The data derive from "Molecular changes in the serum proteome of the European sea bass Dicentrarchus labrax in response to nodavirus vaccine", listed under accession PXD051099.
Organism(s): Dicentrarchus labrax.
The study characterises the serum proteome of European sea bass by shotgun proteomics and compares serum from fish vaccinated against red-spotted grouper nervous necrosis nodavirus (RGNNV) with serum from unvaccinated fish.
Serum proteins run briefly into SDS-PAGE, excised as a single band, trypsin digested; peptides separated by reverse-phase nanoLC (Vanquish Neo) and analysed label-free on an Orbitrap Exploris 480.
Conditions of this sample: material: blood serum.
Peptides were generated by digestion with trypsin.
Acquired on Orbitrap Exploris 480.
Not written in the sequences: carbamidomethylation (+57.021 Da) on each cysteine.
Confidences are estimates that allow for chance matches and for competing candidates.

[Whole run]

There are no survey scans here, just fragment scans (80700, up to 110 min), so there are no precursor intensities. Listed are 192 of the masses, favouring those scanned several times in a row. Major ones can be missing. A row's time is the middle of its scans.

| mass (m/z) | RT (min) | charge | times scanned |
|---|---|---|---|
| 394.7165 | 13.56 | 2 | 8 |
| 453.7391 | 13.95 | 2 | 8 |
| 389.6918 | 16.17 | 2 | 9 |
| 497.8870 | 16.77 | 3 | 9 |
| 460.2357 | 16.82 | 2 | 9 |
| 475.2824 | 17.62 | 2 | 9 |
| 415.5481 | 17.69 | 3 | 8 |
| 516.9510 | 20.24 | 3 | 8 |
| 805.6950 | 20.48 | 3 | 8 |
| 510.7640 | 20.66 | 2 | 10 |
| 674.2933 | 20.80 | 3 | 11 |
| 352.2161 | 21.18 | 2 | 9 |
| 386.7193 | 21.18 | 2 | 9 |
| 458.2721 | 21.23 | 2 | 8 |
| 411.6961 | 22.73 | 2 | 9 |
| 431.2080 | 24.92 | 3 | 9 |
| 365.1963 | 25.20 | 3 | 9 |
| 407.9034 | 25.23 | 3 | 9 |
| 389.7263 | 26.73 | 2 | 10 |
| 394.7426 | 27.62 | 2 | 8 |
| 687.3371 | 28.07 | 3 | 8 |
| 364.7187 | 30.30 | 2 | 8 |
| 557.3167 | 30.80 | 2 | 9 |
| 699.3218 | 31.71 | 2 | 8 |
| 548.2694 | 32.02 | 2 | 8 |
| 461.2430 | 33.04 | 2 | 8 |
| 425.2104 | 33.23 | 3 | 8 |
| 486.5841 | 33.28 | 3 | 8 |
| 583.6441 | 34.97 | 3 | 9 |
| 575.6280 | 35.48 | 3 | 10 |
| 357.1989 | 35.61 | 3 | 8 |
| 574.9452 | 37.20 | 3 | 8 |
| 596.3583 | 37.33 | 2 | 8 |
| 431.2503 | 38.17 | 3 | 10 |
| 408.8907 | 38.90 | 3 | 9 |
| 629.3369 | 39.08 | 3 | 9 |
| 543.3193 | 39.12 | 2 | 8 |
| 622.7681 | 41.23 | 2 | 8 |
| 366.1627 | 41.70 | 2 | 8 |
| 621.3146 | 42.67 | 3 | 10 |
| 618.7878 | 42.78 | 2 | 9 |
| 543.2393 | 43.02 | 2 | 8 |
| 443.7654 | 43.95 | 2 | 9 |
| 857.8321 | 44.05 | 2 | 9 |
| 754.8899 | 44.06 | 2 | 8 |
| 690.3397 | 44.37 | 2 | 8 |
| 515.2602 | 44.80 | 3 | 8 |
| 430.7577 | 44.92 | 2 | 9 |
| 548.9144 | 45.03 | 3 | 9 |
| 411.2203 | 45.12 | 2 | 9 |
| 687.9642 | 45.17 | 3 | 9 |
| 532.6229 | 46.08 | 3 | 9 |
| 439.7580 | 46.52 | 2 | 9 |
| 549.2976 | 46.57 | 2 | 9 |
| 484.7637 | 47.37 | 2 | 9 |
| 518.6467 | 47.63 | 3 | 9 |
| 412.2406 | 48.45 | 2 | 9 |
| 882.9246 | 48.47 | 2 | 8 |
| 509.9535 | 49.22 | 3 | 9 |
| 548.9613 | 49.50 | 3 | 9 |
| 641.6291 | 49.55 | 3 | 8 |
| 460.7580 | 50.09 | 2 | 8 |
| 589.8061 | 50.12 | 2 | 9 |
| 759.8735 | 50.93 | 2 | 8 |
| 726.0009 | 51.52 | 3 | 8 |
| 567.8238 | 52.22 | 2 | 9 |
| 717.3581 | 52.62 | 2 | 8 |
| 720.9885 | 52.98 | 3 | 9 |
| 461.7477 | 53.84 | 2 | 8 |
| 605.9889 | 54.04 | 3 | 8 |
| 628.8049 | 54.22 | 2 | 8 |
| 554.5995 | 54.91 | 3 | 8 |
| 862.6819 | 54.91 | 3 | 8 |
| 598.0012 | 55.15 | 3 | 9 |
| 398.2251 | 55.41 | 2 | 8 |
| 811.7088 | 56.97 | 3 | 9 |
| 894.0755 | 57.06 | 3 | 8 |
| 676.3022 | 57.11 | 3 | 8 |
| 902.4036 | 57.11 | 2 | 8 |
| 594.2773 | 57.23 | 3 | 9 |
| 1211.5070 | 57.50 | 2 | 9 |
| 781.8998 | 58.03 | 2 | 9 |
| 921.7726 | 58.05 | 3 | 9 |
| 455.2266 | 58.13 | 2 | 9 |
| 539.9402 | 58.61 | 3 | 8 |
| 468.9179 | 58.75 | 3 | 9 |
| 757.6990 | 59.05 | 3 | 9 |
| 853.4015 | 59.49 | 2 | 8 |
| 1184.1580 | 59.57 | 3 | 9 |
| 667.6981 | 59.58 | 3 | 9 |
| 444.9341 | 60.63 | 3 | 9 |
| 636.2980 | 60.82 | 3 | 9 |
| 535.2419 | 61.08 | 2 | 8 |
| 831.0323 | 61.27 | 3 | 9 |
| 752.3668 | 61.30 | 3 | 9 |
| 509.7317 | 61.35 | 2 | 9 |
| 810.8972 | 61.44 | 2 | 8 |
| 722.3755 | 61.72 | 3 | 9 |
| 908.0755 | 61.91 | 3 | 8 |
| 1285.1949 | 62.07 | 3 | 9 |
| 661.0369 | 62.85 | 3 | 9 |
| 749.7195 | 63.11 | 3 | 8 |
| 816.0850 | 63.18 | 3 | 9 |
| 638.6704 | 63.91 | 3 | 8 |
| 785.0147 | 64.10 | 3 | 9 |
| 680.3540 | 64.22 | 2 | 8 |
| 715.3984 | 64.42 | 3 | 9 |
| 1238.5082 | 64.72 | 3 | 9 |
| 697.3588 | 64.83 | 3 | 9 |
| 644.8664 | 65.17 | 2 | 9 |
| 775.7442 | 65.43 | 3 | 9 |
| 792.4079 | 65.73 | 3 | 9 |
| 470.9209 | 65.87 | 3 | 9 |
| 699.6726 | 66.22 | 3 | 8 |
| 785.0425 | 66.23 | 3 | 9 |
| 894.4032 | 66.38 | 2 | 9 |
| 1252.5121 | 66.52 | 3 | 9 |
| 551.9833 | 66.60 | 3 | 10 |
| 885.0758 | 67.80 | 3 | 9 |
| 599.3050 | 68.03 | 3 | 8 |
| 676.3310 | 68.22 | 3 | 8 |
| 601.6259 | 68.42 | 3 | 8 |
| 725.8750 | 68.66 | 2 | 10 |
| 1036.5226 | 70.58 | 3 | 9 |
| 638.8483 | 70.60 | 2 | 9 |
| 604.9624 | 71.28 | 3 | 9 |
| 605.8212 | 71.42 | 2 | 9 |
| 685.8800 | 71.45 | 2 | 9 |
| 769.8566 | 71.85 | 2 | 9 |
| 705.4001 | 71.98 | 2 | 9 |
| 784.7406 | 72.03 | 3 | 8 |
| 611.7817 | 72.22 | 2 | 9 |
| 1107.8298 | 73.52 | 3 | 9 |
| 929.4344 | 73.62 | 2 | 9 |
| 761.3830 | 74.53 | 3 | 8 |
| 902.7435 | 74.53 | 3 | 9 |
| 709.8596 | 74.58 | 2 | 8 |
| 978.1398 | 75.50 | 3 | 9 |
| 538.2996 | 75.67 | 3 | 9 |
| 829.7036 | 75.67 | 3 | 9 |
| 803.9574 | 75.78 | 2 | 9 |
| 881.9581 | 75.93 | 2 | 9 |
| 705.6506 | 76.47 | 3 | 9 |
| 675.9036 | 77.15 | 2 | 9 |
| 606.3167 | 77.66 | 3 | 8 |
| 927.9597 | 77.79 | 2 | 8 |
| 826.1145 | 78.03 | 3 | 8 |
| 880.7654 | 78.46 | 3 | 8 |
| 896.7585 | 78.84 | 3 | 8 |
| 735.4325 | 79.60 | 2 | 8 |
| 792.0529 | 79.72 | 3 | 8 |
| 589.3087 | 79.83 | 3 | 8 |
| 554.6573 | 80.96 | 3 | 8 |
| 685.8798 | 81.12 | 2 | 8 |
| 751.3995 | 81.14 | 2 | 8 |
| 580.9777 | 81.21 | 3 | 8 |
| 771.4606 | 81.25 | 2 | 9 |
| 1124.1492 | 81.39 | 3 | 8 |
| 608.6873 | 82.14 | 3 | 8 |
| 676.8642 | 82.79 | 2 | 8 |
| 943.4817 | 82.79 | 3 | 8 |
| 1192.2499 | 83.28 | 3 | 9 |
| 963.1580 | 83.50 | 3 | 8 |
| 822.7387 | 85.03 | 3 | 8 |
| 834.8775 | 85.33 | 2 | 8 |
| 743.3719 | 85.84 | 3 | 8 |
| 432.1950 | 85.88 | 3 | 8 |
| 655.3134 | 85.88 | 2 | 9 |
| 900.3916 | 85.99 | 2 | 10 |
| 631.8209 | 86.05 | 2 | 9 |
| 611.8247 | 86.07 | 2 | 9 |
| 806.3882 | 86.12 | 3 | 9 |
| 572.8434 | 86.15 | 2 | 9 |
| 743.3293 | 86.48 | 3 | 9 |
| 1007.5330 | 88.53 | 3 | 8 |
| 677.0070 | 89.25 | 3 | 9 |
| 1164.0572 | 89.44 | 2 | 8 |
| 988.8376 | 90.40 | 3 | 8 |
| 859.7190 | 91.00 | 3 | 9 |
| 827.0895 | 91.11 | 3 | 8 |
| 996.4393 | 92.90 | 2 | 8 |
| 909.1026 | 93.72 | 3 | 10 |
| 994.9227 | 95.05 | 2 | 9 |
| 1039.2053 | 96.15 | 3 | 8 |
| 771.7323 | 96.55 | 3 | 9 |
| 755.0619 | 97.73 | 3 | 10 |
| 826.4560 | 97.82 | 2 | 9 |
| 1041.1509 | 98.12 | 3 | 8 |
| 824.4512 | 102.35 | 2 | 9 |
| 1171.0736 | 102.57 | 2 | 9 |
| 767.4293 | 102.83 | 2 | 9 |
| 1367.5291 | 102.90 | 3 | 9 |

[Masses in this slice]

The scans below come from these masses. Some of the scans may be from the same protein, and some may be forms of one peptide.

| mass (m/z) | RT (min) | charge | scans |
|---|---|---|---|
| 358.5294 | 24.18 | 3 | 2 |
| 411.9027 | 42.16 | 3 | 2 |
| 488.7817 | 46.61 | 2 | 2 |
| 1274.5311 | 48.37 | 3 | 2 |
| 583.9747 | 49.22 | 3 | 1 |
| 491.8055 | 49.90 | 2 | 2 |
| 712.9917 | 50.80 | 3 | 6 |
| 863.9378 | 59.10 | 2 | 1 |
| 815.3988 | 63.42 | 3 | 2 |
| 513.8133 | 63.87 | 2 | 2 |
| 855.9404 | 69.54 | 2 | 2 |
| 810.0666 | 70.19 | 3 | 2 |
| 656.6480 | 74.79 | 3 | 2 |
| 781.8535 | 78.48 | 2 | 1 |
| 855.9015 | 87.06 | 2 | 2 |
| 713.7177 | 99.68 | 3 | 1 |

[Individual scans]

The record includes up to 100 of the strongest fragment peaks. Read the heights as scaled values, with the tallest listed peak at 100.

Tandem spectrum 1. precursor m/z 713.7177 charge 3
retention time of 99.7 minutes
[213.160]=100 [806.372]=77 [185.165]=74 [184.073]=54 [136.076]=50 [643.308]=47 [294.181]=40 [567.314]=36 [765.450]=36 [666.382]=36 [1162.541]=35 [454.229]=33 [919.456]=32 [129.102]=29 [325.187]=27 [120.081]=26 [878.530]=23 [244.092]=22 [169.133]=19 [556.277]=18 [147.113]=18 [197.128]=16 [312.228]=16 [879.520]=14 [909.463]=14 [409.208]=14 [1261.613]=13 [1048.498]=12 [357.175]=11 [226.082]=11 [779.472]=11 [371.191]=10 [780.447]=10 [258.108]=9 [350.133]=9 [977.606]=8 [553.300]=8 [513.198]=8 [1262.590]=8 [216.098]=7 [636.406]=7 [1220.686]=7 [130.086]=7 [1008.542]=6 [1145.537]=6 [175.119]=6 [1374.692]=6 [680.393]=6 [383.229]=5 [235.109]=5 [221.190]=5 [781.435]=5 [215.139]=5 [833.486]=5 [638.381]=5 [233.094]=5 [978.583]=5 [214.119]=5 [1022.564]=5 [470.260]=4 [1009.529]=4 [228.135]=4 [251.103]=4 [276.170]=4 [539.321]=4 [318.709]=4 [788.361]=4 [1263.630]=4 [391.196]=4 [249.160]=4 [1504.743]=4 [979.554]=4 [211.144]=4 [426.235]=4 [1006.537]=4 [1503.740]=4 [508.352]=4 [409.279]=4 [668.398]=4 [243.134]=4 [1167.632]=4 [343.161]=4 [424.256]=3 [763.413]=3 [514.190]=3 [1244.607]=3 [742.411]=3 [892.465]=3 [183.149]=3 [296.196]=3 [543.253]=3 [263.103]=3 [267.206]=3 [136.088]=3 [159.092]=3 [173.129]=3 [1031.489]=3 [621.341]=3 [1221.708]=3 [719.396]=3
Interpreted peaks:
y1 +K 147.113
y2 +F 294.181
y3 +D 409.208
y4 +F 556.277
y5 +S 643.308
y6 +Y 806.372
y7 +L 919.456
y8 +E 1048.498
y9 +N 1162.541
y10 +V 1261.613
y11 +L 1374.692
y12 +E 1503.740
b2 +LV 213.160
b3 +V 312.228
b4 +P 409.279
b5 +V 508.352
b6 +Q 636.406
b7 +E 765.450
b8 +L 878.530
b9 +V 977.606
b11 +NE 1220.686
y1-H2O 129.102
y1-NH3 130.086
y2-H2O 276.170
y3-H2O 391.196
y6-H2O 788.361
a2 185.165
int VP-CO 169.133
int VP 197.128
int VN 214.119
int EL-CO 215.139
int NE-CO 216.098
int NE-H2O 226.082
int VQ 228.135
int SF 235.109
int EL 243.134
int NE 244.092
int YS 251.103
int QE 258.108
int FD 263.103
int VVP 296.196
int PVQ 325.187
int VNE 343.161
int SFD 350.133
int VQE 357.175
int QEL 371.191
int VPVQ 424.256
int PVQE 454.229
int VQEL 470.260
int YSFD 513.198
int PVQEL 567.314
int PVQELV 666.382
immonium F 120.081
immonium Y 136.076
y12 13C 1504.743
Top candidate: LVVPVQELVNELYSFDFK
Reliability: 0.99

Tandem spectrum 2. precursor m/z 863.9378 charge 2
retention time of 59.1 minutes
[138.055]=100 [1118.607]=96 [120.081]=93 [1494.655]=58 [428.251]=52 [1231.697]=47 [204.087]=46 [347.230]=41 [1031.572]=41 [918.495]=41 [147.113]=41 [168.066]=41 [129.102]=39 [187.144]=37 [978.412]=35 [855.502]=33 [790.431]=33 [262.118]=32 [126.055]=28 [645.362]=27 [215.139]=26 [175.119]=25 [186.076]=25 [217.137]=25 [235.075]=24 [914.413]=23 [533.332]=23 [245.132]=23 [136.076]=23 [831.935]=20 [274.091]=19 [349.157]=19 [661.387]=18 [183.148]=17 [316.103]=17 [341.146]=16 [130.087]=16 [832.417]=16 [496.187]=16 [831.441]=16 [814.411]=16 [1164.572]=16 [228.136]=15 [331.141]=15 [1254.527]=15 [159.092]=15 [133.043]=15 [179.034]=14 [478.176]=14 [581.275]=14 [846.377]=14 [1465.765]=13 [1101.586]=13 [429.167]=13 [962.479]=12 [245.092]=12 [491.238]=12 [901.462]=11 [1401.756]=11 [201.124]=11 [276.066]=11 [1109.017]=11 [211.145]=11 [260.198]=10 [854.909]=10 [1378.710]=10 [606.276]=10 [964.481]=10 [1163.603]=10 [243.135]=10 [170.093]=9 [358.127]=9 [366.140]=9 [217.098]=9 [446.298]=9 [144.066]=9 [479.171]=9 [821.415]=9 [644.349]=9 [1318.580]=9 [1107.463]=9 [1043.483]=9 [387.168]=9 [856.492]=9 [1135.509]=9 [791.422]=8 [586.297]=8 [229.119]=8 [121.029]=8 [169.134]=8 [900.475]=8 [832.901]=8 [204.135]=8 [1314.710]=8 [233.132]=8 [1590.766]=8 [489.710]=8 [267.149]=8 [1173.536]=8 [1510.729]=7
Interpreted peaks:
y1 +K 147.113
y2 +L 260.198
y3 +S 347.230
y4 +V 446.298
y5 +S 533.332
y6 +Q 661.387
y7 +E 790.431
y8 +Q 918.495
y9 +L 1031.572
y10 +S 1118.607
y11 +L 1231.697
y12 +M(+15.99) 1378.710
y13 +S 1465.765
b2 +FN 262.118
b3 +S 349.157
b4 +M(+15.99) 496.187
y1-H2O 129.102
y1-NH3 130.087
y8-H2O 900.475
y8-NH3 901.462
y10-NH3 1101.586
y13-CH4SO 1401.756
b2-NH3 245.092
b3-H2O 331.141
b4-H2O 478.176
precursor-CH4SO++ 831.935
immonium F 120.081
Top candidate: FNSM(+15.99)LSLQEQSVSLK
Reliability: 0.99

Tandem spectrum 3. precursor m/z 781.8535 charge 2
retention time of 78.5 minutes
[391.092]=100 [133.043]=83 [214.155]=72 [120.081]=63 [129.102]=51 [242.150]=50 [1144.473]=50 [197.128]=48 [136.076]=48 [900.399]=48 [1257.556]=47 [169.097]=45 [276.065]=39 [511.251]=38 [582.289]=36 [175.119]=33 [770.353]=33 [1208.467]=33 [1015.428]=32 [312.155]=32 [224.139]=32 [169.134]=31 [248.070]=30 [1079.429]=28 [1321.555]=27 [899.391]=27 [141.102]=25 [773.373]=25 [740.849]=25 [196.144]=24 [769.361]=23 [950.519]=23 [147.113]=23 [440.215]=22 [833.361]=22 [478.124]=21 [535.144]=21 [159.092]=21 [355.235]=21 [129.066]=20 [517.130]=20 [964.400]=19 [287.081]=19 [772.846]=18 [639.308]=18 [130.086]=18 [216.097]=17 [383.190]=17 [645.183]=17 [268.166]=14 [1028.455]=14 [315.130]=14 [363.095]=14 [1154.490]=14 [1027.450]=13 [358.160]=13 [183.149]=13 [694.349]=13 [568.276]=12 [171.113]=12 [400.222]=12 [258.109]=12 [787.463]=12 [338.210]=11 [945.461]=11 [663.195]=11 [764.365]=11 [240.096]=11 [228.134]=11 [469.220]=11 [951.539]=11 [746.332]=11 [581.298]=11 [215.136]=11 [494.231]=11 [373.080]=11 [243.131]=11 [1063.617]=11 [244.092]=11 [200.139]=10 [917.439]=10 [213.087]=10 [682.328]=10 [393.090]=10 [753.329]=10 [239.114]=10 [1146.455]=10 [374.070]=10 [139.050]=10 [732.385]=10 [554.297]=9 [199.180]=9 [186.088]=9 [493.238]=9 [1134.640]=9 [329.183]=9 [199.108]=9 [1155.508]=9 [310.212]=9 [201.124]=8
Interpreted peaks:
y1 +R 175.119
y3 +FM(+15.99) 469.220
y5 +NY 746.332
y6 +S 833.361
y7 +M 964.400
y8 +D 1079.429
y9 +E 1208.467
y10 +I 1321.555
b2 +QL 242.150
b3 +I 355.235
y5-CH4SO 682.328
y6-CH4SO 769.361
y7-CH4SO 900.399
y8-CH4SO 1015.428
y9-CH4SO 1144.473
y10-CH4SO 1257.556
b2-H2O 224.139
b3-NH3 338.210
b5-H2O 581.298
a2 214.155
precursor-H2O++ 772.846
int IED 358.160
immonium F 120.081
immonium Y 136.076
Top candidate: QLIEDMSNYFM(+15.99)R
Reliability: 0.99

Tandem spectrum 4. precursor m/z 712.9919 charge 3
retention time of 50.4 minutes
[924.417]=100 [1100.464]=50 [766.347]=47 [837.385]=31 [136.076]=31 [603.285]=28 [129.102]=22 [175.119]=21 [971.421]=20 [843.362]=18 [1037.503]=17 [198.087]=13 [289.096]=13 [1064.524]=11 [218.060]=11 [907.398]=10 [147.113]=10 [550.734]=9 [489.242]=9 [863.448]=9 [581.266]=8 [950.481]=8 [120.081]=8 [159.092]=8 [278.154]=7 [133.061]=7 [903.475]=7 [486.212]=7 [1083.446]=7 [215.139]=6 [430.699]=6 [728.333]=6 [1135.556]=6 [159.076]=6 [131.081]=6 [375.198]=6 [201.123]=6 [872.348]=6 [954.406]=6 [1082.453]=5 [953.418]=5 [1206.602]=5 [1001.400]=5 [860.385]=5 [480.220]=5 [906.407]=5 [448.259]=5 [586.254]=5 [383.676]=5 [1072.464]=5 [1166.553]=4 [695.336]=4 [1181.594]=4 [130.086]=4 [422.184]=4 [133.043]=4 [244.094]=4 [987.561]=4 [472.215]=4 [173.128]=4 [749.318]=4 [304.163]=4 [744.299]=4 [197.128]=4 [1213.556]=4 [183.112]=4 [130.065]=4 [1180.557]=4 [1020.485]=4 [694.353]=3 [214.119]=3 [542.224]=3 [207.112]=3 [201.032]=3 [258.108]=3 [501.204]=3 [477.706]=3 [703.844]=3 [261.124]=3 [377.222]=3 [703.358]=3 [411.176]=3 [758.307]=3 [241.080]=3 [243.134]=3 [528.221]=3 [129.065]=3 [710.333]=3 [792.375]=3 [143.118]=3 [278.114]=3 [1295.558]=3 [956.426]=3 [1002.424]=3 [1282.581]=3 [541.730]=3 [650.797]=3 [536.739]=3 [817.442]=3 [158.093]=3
Interpreted peaks:
y1 +R 175.119
y2 +E 304.163
y3 +A 375.198
y4 +N 489.242
y5 +N 603.285
y6 +Y 766.347
y6++ 383.676
y7 +A 837.385
y8 +S 924.417
y9 +I 1037.503
y10 +E 1166.553
b2 +VN 214.119
b4 +EH 480.220
b5 +T 581.266
b6 +F 728.333
b7 +D 843.362
b7++ 422.184
b8 +Q 971.421
b8++ 486.212
b9 +E 1100.464
b9++ 550.734
b10 +I 1213.556
b11++ +S 650.797
y1-NH3 158.093
y4-NH3 472.215
y5-NH3 586.254
y6-NH3 749.318
y8-H2O 906.407
y8-NH3 907.398
y9-NH3 1020.485
b6-H2O 710.333
b8-H2O 953.418
b8-NH3++ 477.706
b9-H2O 1082.453
b9-NH3 1083.446
b9-H2O++ 541.730
b9-NH3++ 542.224
b11-H2O 1282.581
a9 1072.464
int SA-CO 131.081
int SA 159.076
int IS-CO 173.128
int IS-H2O 183.112
int IS 201.123
int EI-CO 215.139
int EI 243.134
int NE 244.094
int QE 258.108
int YN 278.114
immonium F 120.081
immonium Y 136.076
Top candidate: VNEHTFDQEISAYNNAER
Reliability: 0.99

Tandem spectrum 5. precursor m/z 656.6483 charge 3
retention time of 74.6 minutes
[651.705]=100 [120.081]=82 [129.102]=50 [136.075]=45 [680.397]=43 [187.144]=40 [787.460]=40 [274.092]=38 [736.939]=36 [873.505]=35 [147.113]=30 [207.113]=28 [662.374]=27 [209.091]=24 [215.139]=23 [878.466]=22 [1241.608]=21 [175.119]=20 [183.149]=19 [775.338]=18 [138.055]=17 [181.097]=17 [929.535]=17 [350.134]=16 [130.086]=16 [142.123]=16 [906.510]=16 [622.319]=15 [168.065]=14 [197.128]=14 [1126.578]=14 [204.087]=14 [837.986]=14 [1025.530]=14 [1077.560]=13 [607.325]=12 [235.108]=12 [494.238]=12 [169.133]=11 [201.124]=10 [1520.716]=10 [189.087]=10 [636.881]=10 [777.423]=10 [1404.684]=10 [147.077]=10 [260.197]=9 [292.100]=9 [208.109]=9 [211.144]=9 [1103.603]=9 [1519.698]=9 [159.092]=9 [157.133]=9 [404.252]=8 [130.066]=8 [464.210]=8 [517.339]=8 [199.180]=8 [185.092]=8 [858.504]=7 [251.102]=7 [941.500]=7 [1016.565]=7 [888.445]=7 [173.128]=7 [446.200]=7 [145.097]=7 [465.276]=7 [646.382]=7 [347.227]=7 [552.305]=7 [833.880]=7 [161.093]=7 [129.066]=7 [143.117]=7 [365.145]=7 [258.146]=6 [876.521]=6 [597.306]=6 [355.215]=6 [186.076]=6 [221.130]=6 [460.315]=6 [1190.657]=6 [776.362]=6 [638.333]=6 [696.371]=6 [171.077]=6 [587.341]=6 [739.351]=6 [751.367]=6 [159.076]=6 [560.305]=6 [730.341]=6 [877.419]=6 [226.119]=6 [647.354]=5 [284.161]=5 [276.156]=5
Interpreted peaks:
y1 +K 147.113
y2 +E 276.156
y3 +K 404.252
y4 +L 517.339
y5 +E 646.382
y6 +M 777.423
y7 +T 878.466
y8 +F 1025.530
y9 +T 1126.578
y10 +D 1241.608
y11 +Y 1404.684
y12 +D 1519.698
y13++ +F 833.880
y14++ +S 877.419
b2 +IT 215.139
y1-H2O 129.102
y1-NH3 130.086
y2-H2O 258.146
y2-NH3++ 130.066
b2-H2O 197.128
b3-H2O 284.161
a2 187.144
int SFD 350.134
immonium F 120.081
immonium Y 136.075
Top candidate: ITSFDYDTFTMELKEK
Reliability: 0.99

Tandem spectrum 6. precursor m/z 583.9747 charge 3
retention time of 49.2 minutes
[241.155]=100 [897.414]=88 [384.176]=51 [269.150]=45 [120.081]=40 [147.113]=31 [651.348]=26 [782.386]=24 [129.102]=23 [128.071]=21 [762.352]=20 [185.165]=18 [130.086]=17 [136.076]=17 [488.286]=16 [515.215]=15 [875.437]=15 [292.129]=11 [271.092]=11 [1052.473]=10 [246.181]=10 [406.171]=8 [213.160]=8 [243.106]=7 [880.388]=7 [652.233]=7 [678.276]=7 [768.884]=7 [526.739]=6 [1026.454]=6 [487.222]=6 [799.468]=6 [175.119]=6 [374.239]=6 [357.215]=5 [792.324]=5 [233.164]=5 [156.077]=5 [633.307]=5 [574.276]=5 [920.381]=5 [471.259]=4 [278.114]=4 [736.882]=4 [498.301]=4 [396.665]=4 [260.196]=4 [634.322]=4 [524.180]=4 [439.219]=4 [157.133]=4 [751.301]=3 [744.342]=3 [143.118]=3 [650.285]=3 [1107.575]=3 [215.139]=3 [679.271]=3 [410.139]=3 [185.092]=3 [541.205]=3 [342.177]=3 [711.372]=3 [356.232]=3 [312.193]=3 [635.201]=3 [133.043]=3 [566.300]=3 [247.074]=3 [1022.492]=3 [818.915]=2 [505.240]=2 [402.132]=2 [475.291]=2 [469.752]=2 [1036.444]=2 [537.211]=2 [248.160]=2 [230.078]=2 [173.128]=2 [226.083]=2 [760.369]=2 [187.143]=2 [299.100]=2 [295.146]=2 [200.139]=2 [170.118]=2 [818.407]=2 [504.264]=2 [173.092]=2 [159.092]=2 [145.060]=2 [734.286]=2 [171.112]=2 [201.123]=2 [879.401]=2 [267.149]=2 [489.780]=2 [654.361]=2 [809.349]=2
Interpreted peaks:
y1 +K 147.113
y2 +T 248.160
y4 +IN 475.291
y9 1107.575
y12++ +NSI 711.372
y13++ +D 768.884
y14++ +V 818.407
b2 +LV 213.160
y1-H2O 129.102
y1-NH3 130.086
y3-NH3++ 173.092
y13-CH4SO++ 736.882
y13-NH3++ 760.369
a2 185.165
y14++ 13C 818.915
Top candidate: LVDNSIEM(+15.99)LKDINTK selected as M+1
Reliability: 0.60
Close rivals: something unlisted, probability 0.40

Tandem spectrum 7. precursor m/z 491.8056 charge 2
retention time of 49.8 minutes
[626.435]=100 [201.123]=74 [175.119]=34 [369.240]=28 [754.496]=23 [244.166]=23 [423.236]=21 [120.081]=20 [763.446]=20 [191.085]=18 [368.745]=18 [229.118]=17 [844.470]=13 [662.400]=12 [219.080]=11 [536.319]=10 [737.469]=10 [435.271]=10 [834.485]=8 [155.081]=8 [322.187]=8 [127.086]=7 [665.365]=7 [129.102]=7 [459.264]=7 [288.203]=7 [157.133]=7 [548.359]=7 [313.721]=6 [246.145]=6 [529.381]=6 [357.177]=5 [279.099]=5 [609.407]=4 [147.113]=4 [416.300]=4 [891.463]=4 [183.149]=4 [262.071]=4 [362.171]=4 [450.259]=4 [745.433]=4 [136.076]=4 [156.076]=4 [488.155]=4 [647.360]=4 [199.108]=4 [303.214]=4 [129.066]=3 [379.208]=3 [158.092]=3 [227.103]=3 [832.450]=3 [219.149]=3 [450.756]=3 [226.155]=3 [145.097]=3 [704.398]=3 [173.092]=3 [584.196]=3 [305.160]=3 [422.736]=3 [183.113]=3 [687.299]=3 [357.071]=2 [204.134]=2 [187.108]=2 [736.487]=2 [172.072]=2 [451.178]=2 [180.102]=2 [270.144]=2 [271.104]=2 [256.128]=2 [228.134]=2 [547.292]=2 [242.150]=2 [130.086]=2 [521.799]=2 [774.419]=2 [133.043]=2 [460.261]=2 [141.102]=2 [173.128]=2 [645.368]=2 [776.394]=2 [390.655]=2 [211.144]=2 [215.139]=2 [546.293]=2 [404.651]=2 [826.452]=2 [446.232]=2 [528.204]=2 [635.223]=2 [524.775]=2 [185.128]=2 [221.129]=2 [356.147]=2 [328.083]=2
Interpreted peaks:
y1 +R 175.119
y2 +K 303.214
y3 +L 416.300
y4 +L 529.381
y5 +P 626.435
y5++ 313.721
y6 +Q 754.496
b2 +DI 229.118
b3 +Q 357.177
y1-NH3 158.092
y5-NH3 609.407
y6-NH3 737.469
y6-NH3++ 369.240
a2 201.123
int PL-CO 183.149
int PL 211.144
int IQ 242.150
Top candidate: DIQPLLKR
Reliability: 0.99

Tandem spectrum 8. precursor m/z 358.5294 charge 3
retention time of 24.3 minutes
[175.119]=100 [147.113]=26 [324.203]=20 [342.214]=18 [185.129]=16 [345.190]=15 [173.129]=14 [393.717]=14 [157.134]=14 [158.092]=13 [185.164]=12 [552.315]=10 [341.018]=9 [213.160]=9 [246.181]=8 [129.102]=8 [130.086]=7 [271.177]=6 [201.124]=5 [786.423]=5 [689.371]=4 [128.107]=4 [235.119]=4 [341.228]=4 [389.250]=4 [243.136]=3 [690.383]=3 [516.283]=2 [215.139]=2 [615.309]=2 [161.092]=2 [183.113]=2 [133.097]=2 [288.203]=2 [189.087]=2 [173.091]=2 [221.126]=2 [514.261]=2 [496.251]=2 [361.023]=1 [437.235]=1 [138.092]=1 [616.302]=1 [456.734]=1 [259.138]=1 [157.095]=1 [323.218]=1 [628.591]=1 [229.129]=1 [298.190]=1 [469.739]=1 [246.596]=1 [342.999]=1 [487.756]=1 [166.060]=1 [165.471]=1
Interpreted peaks:
y1 +R 175.119
y2 +L 288.203
y3 +T 389.250
y4 +Y 552.315
y5 +H 689.371
y5++ 345.190
y6 +P 786.423
y6++ 393.717
y7++ +S 437.235
y8++ +T 487.756
b2 +VT 201.124
y1-NH3 158.092
y2-NH3 271.177
b2-H2O 183.113
a2 173.129
int TS-CO 161.092
int TS 189.087
int TL 215.139
int PH 235.119
Top candidate: VTSPHYTLR
Reliability: 0.99

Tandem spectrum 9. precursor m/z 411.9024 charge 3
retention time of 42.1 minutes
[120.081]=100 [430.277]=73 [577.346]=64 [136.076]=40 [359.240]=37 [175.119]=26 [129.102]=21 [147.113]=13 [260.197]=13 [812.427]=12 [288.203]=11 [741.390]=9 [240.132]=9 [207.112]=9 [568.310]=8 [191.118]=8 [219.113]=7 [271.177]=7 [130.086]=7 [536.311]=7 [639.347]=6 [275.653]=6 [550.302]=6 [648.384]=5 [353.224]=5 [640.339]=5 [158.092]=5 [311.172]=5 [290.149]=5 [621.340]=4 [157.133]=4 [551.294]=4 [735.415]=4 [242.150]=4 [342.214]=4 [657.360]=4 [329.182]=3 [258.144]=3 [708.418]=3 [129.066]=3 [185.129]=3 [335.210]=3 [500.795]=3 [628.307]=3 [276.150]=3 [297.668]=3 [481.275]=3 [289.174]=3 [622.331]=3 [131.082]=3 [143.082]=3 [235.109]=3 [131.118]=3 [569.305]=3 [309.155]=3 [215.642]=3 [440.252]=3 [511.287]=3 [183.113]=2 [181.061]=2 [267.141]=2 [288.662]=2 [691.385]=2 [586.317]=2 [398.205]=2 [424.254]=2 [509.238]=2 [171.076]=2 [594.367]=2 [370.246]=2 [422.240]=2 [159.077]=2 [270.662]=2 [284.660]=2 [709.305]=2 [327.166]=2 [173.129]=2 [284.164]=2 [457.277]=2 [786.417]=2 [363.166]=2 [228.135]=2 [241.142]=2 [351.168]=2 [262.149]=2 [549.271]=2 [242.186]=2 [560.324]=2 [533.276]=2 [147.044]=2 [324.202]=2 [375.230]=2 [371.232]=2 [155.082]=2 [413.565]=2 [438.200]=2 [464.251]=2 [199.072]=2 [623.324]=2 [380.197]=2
Interpreted peaks:
y1 +R 175.119
y2 +L 288.203
y3 +A 359.240
y4 +A 430.277
y4++ 215.642
y5 +F 577.346
y5++ 289.174
y6 +A 648.384
y7 +S 735.415
b2 +EK 258.144
b3 +I 371.232
b5 +QS 586.317
b6 +A 657.360
b6++ 329.182
y1-NH3 158.092
y2-NH3 271.177
y3-NH3 342.214
y5-NH3 560.324
b2-H2O 240.132
b4-H2O 481.275
b4-H2O++ 241.142
b5-H2O 568.310
b5-H2O++ 284.660
b6-H2O 639.347
b7-H2O 786.417
int SA-CO 131.082
int AA 143.082
int AL-CO 157.133
int SA 159.077
int AL 185.129
int AF-CO 191.118
int AF 219.113
int IQ 242.150
int KI 242.186
int AFA 290.149
int KIQ 370.246
int KIQS 457.277
immonium F 120.081
Top candidate: EKIQSAFAALR
Reliability: 0.99

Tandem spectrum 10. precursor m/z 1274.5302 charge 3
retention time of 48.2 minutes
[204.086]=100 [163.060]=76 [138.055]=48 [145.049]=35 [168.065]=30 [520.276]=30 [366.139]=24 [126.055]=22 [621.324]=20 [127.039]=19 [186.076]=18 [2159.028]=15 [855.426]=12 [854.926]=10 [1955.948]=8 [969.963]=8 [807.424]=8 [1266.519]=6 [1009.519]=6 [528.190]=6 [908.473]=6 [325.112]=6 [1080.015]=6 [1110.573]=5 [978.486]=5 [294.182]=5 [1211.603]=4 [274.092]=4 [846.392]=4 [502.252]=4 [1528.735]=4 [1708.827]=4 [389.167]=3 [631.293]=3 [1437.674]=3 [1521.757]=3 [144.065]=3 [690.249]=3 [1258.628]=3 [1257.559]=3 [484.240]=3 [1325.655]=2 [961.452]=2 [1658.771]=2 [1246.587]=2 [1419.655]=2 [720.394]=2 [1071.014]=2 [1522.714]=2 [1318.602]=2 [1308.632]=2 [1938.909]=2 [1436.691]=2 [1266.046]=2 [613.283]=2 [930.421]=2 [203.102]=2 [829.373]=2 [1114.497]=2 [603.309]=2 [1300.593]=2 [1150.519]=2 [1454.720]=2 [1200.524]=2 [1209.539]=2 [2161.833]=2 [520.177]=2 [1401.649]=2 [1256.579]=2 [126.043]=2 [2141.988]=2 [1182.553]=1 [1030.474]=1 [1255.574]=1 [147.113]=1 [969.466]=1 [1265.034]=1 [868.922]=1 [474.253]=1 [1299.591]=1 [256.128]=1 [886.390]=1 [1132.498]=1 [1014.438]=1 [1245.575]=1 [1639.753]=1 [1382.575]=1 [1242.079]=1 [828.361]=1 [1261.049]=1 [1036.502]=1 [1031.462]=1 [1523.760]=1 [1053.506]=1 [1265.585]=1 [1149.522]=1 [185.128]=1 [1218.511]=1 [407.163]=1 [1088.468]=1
Interpreted peaks:
y1 +K 147.113
y2 +F 294.182
y4 +PE 520.276
y5 +T 621.324
y6 +V 720.394
y7 +S 807.424
y8 +T 908.473
y9 +T 1009.519
y10 +T 1110.573
y11 +T 1211.603
y12 +N 1325.655
b2 +TT 203.102
b4 +AD 389.167
b5 +L 502.252
b6 +E 631.293
b8 +NT 846.392
b11 +TTT 1149.522
b14 +SVT 1436.691
y5-H2O 603.309
y12-NH3 1308.632
y13-NH3 1437.674
y16-NH3++ 868.922
b3-H2O 256.128
b5-H2O 484.240
b6-H2O 613.283
b10-H2O 1030.474
b10-NH3 1031.462
b11-NH3 1132.498
b13-NH3 1318.602
b14-NH3 1419.655
a5 474.253
ox HexNAc fragment 138.055
ox HexNAc fragment 144.065
ox HexNAc-2H2O 168.065
ox HexNAc-H2O 186.076
ox HexNAc 204.086
ox HexHexNAc 366.139
ox Hex2HexNAc 528.190
Y0++ 978.486
Y1++ 1080.015
Y0 1955.948
Y1 2159.028
b11 13C 1150.519
Top candidate: TTADLENTTTTSVTPEFK carrying about 1865 Da of N-glycan of unsettled composition, taking the precursor as the M+1 isotope peak
Reliability: 0.90

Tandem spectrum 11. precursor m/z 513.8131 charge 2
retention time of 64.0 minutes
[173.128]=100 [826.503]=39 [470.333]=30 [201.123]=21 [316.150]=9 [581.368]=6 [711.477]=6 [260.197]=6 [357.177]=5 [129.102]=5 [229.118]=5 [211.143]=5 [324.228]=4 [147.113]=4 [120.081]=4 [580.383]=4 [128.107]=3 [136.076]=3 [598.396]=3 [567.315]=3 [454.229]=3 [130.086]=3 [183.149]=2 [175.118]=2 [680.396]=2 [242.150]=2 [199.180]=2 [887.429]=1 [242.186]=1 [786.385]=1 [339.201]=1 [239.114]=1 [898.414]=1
Interpreted peaks:
y1 +K 147.113
y2 +L 260.197
y4 +PL 470.333
y5 +Q 598.396
y6 +I 711.477
y7 +D 826.503
b2 +SI 201.123
b3 +D 316.150
y1-H2O 129.102
y1-NH3 130.086
y2-H2O 242.186
y5-NH3 581.368
a2 173.128
int PL-CO 183.149
int PL 211.143
int ID 229.118
int IQ 242.150
int PLL 324.228
int IQP 339.201
int DIQ 357.177
int DIQP 454.229
Top candidate: SIDIQPLLK
Reliability: 0.99

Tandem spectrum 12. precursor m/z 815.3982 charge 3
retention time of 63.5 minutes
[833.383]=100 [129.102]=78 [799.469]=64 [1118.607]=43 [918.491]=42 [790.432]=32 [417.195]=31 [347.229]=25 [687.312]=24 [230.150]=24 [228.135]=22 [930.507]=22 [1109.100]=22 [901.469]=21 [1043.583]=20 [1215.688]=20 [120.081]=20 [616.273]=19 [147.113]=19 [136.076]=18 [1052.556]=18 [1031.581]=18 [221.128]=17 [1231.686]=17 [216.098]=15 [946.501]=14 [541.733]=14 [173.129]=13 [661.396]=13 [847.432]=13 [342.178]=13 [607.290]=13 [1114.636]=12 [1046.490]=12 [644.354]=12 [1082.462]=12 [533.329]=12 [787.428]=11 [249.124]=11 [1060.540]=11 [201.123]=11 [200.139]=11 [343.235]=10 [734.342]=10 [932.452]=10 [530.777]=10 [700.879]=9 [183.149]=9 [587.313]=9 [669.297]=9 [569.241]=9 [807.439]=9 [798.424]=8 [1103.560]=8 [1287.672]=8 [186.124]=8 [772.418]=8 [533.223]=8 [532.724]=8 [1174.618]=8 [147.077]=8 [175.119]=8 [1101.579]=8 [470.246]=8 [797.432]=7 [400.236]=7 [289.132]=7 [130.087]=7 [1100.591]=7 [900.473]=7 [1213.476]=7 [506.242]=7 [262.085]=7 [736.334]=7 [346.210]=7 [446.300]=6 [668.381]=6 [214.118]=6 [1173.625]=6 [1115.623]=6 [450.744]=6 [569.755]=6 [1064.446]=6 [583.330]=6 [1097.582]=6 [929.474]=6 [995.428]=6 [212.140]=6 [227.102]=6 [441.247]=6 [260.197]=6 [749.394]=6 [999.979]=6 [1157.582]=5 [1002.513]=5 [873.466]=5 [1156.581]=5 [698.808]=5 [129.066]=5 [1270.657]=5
Against scan 2, the neutral mass is about 717.31 Da heavier. Shared peaks include that scan's y4, y5, y6, y7, y8, y9, y10 and y11.
Interpreted peaks:
y1 +K 147.113
y2 +L 260.197
y3 +S 347.229
y4 +V 446.300
y5 +S 533.329
y6 +Q 661.396
y7 +E 790.432
y8 +Q 918.491
y9 +L 1031.581
y10 +S 1118.607
y11 +L 1231.686
b2 +TN 216.098
b8 995.428
b9 +S 1082.462
b9++ 541.733
y1-H2O 129.102
y1-NH3 130.087
y6-NH3 644.354
y7-H2O 772.418
y8-H2O 900.473
y8-NH3 901.469
y8-H2O++ 450.744
y10-H2O 1100.591
y10-NH3 1101.579
y15-NH3++ 847.432
b9-H2O 1064.446
b9-H2O++ 532.724
b9-NH3++ 533.223
immonium F 120.081
Top candidate: TNM(+15.99)ENKFNSMLSLQEQSVSLK
Reliability: 0.99
Probably mixed in: TKISTNVEETKTALMPIVESVR/3 at m/z 816.11, with y1 175.119, b2 230.150, b3 343.235, y7 799.469, b8 873.466, y8 930.507, b9 1002.513, b10 1103.560, y10 1114.636

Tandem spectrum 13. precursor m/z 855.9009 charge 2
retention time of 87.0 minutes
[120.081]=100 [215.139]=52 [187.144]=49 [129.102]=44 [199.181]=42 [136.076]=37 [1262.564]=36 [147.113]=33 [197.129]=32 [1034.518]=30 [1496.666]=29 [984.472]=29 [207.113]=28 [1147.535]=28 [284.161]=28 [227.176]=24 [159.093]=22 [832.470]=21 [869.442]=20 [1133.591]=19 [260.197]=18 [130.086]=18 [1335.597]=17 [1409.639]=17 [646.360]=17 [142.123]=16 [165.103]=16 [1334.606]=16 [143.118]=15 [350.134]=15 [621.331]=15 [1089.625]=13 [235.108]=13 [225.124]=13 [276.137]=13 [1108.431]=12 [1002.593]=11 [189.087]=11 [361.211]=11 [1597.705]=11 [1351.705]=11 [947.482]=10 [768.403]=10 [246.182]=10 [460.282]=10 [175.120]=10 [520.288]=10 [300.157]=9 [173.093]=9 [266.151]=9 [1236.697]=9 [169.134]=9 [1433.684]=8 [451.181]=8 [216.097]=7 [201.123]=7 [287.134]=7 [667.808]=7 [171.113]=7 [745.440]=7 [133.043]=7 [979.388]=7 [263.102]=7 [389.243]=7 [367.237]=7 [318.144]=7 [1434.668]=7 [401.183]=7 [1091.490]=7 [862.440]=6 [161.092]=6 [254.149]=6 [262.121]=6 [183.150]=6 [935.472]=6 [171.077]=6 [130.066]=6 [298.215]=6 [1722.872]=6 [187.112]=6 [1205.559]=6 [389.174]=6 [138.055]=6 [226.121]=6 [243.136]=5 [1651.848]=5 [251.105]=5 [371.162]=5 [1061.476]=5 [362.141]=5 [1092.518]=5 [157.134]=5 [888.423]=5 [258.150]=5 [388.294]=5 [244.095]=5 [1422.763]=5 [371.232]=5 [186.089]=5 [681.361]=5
Relative to scan 5, the neutral mass is about 257.14 Da lighter. The peaks in common include that scan's b2 and y1. Shifted by that mass: that scan's y4 to 260.197 (y2 here), y5 to 389.243 (y3 here), y6 to 520.288 (y4 here), y7 to 621.331 (y5 here), y8 to 768.403 (y6 here).
Interpreted peaks:
y1 +K 147.113
y2 +L 260.197
y3 +E 389.243
y4 +M 520.288
y5 +T 621.331
y6 +F 768.403
y7 +T 869.442
y8 +D 984.472
y9 +Y 1147.535
y10 +D 1262.564
y11 +F 1409.639
y12 +S 1496.666
y13 +T 1597.705
b2 +IT 215.139
y1-H2O 129.102
y1-NH3 130.086
y3-H2O 371.232
b2-H2O 197.129
b3-H2O 284.161
a2 187.144
int TS-CO 161.092
int TS-H2O 171.077
int TS 189.087
int SF-CO 207.113
int EL-H2O 225.124
int SF 235.108
int EL 243.136
int FD 263.102
int SFD 350.134
int TME 362.141
int TSFD 451.181
immonium F 120.081
immonium Y 136.076
Top candidate: ITSFDYDTFTMELK
Reliability: 0.99

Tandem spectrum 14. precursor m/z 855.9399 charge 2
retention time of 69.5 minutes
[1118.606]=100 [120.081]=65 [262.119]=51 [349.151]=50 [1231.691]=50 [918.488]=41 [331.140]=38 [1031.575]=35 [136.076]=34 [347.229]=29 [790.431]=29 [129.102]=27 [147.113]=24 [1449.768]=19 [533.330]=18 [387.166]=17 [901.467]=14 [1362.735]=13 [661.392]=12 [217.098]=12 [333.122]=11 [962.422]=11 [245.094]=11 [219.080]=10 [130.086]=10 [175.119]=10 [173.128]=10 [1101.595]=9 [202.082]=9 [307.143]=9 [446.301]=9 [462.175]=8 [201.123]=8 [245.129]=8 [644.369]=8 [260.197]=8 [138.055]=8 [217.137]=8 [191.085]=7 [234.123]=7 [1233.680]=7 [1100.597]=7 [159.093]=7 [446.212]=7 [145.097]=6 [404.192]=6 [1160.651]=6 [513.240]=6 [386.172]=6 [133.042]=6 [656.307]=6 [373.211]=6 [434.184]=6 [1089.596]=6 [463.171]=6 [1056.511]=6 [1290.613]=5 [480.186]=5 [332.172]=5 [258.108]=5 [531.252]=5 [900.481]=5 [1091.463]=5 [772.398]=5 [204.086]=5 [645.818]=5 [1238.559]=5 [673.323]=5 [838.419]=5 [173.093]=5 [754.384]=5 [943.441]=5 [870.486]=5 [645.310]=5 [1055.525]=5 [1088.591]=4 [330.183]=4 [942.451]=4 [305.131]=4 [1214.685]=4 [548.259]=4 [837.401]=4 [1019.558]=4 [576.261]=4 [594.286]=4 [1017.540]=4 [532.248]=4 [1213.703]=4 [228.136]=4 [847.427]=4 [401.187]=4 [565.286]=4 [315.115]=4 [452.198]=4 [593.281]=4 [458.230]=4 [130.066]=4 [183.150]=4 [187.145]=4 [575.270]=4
Against scan 2, the neutral mass is about 16.00 Da lighter. The peaks in common include that scan's y4, y5, y6, y7, y8, y9, y10 and y11. Moved by the same mass: scan 2's b4 to 480.186, y12 to 1362.735, y13 to 1449.768.
Interpreted peaks:
y1 +K 147.113
y2 +L 260.197
y3 +S 347.229
y4 +V 446.301
y5 +S 533.330
y6 +Q 661.392
y7 +E 790.431
y8 +Q 918.488
y9 +L 1031.575
y10 +S 1118.606
y11 +L 1231.691
y12 +M 1362.735
y13 +S 1449.768
b2 +FN 262.119
b3 +S 349.151
b4 +M 480.186
b5 +L 593.281
y1-H2O 129.102
y1-NH3 130.086
y8-H2O 900.481
y8-NH3 901.467
y10-H2O 1100.597
b2-NH3 245.094
b3-H2O 331.140
b5-H2O 575.270
a2 234.123
a4 452.198
precursor-NH3++ 847.427
int LS-CO 173.128
int SM-CO 191.085
int LS 201.123
int NS 202.082
int SM 219.080
int QE 258.108
int NSM-H2O 315.115
int NSM 333.122
immonium F 120.081
y10-H2O 13C 1101.595
Top candidate: FNSMLSLQEQSVSLK
Reliability: 0.99

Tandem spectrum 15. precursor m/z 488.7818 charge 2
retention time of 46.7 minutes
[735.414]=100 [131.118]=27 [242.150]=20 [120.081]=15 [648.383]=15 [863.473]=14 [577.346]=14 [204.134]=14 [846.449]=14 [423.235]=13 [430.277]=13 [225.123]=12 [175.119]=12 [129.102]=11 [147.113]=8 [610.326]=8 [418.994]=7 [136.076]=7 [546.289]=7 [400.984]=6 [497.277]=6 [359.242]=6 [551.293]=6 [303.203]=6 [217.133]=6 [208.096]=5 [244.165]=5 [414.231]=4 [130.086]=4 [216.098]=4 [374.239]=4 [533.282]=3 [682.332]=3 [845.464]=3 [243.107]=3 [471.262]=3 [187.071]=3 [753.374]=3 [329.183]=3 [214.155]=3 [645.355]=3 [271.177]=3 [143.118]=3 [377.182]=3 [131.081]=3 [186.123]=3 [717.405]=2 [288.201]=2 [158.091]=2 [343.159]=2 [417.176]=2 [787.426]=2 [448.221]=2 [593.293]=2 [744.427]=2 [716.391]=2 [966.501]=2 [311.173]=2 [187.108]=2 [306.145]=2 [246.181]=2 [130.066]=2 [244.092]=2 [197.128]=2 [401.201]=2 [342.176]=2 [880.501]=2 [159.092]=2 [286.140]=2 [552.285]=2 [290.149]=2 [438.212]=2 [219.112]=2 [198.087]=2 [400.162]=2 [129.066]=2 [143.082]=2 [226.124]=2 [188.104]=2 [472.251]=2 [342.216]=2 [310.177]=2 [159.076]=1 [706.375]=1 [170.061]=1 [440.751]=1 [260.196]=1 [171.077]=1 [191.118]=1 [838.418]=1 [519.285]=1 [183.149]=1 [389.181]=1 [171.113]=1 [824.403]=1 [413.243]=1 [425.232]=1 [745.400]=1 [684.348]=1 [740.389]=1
Relative to scan 9, the neutral mass is about 257.14 Da lighter. The peaks in common include that scan's y1, y2, y3, y4, y5, y6 and y7. Moved by the same mass: scan 9's b5 to 329.183 (b3 here).
Interpreted peaks:
y1 +R 175.119
y2 +L 288.201
y3 +A 359.242
y4 +A 430.277
y5 +F 577.346
y6 +A 648.383
y7 +S 735.414
y8 +Q 863.473
b2 +IQ 242.150
b3 +S 329.183
y1-NH3 158.091
y2-NH3 271.177
y3-NH3 342.216
y7-H2O 717.405
y8-H2O 845.464
y8-NH3 846.449
y8-H2O++ 423.235
b2-NH3 225.123
b3-H2O 311.173
a2 214.155
int SA-CO 131.081
int AA 143.082
int SA 159.076
int QS-CO 188.104
int AF-CO 191.118
int QS-H2O 198.087
int QS 216.098
int AF 219.112
int AFA 290.149
int SAF 306.145
int SAFA 377.182
immonium F 120.081
Top candidate: IQSAFAALR
Reliability: 0.99

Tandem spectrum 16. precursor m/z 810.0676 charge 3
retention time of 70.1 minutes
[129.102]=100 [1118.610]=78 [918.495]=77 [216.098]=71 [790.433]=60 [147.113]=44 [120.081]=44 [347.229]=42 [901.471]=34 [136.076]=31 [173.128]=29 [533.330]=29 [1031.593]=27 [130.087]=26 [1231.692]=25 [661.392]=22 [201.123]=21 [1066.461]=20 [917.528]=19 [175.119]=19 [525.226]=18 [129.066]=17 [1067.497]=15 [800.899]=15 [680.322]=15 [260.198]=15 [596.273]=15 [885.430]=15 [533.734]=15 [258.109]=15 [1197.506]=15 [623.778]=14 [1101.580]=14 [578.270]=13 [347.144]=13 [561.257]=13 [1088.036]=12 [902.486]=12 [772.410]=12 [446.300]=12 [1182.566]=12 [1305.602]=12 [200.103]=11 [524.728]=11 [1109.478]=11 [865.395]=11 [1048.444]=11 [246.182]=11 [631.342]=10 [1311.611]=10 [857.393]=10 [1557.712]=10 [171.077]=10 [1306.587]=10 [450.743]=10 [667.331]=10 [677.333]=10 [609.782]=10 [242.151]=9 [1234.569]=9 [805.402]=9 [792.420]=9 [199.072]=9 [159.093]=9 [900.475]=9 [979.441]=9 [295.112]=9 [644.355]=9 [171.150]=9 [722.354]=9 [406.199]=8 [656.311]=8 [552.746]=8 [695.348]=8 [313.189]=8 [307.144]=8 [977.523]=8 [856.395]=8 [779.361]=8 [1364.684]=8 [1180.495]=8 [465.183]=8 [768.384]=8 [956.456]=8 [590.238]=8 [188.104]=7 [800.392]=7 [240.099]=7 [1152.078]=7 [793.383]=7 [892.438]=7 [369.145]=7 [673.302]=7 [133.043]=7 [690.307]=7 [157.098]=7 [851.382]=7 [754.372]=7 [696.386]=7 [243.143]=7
Relative to scan 12, this peptide measures about 15.99 Da lighter. The peaks in common include scan 12's y4, y5, y6, y7, y8, y9, y10 and y11. Moved by the same mass, divided by the ion's charge: that scan's b8 to 979.441, b9 to 1066.461, b9++ to 533.734.
Interpreted peaks:
y1 +K 147.113
y2 +L 260.198
y3 +S 347.229
y4 +V 446.300
y5 +S 533.330
y6 +Q 661.392
y7 +E 790.433
y8 +Q 918.495
y9 +L 1031.593
y10 +S 1118.610
y11 +L 1231.692
b2 +TN 216.098
b3 +M 347.144
b7 865.395
b8 +N 979.441
b9 +S 1066.461
b9++ 533.734
b10 +M 1197.506
y1-H2O 129.102
y1-NH3 130.087
y6-NH3 644.355
y7-H2O 772.410
y8-H2O 900.475
y8-NH3 901.471
y8-H2O++ 450.743
y10-NH3 1101.580
b2-NH3 199.072
b9-H2O 1048.444
b9-H2O++ 524.728
b9-NH3++ 525.226
b10-NH3 1180.495
b12-H2O++ 690.307
a2 188.104
int LS-CO 173.128
int LS 201.123
int QE-H2O 240.099
int LQ 242.151
int QE 258.109
immonium F 120.081
Top candidate: TNMENKFNSMLSLQEQSVSLK
Reliability: 0.99

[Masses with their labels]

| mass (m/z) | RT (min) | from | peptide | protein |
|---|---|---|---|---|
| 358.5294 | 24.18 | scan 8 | VTSPHYTLR | pum2 |
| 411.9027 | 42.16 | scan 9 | EKIQSAFAALR | pum2 |
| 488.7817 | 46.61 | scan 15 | IQSAFAALR | pum2 |
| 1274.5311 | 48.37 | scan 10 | TTADLENTTTTSVTPEFK plus an N-glycan near 1865 Da; its composition is open, taking the precursor as the M+1 isotope peak | pum2 |
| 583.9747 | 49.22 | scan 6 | LVDNSIEM(+15.99)LKDINTK selected as M+1 (uncertain) | pum2, if the peptide is right |
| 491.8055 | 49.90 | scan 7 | DIQPLLKR | pum2 |
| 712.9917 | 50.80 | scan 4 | VNEHTFDQEISAYNNAER | pum2 |
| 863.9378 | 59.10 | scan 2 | FNSM(+15.99)LSLQEQSVSLK | pum2 |
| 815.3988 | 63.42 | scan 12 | TNM(+15.99)ENKFNSMLSLQEQSVSLK | pum2 |
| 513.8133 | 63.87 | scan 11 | SIDIQPLLK | pum2 |
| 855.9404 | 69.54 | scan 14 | FNSMLSLQEQSVSLK | pum2 |
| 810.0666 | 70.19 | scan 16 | TNMENKFNSMLSLQEQSVSLK | pum2 |
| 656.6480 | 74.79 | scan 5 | ITSFDYDTFTMELKEK | pum2 |
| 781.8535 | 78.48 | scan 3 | QLIEDMSNYFM(+15.99)R | pum2 |
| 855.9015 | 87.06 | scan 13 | ITSFDYDTFTMELK | pum2 |
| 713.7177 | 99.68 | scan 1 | LVVPVQELVNELYSFDFK | pum2 |

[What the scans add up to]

- Scans 1, 2, 3, 4, 5, 7, 8, 9, 10, 11, 12, 13, 14, 15 and 16: 13 peptides of Vitellogenin domain-containing protein (pum2, A0A8C4GTF6). These scans cover residues 1889-1909, 1914-1931, 2120-2170, 2175-2190 and 2209-2235 of its 3268 residues. Scan 6 may belong here too.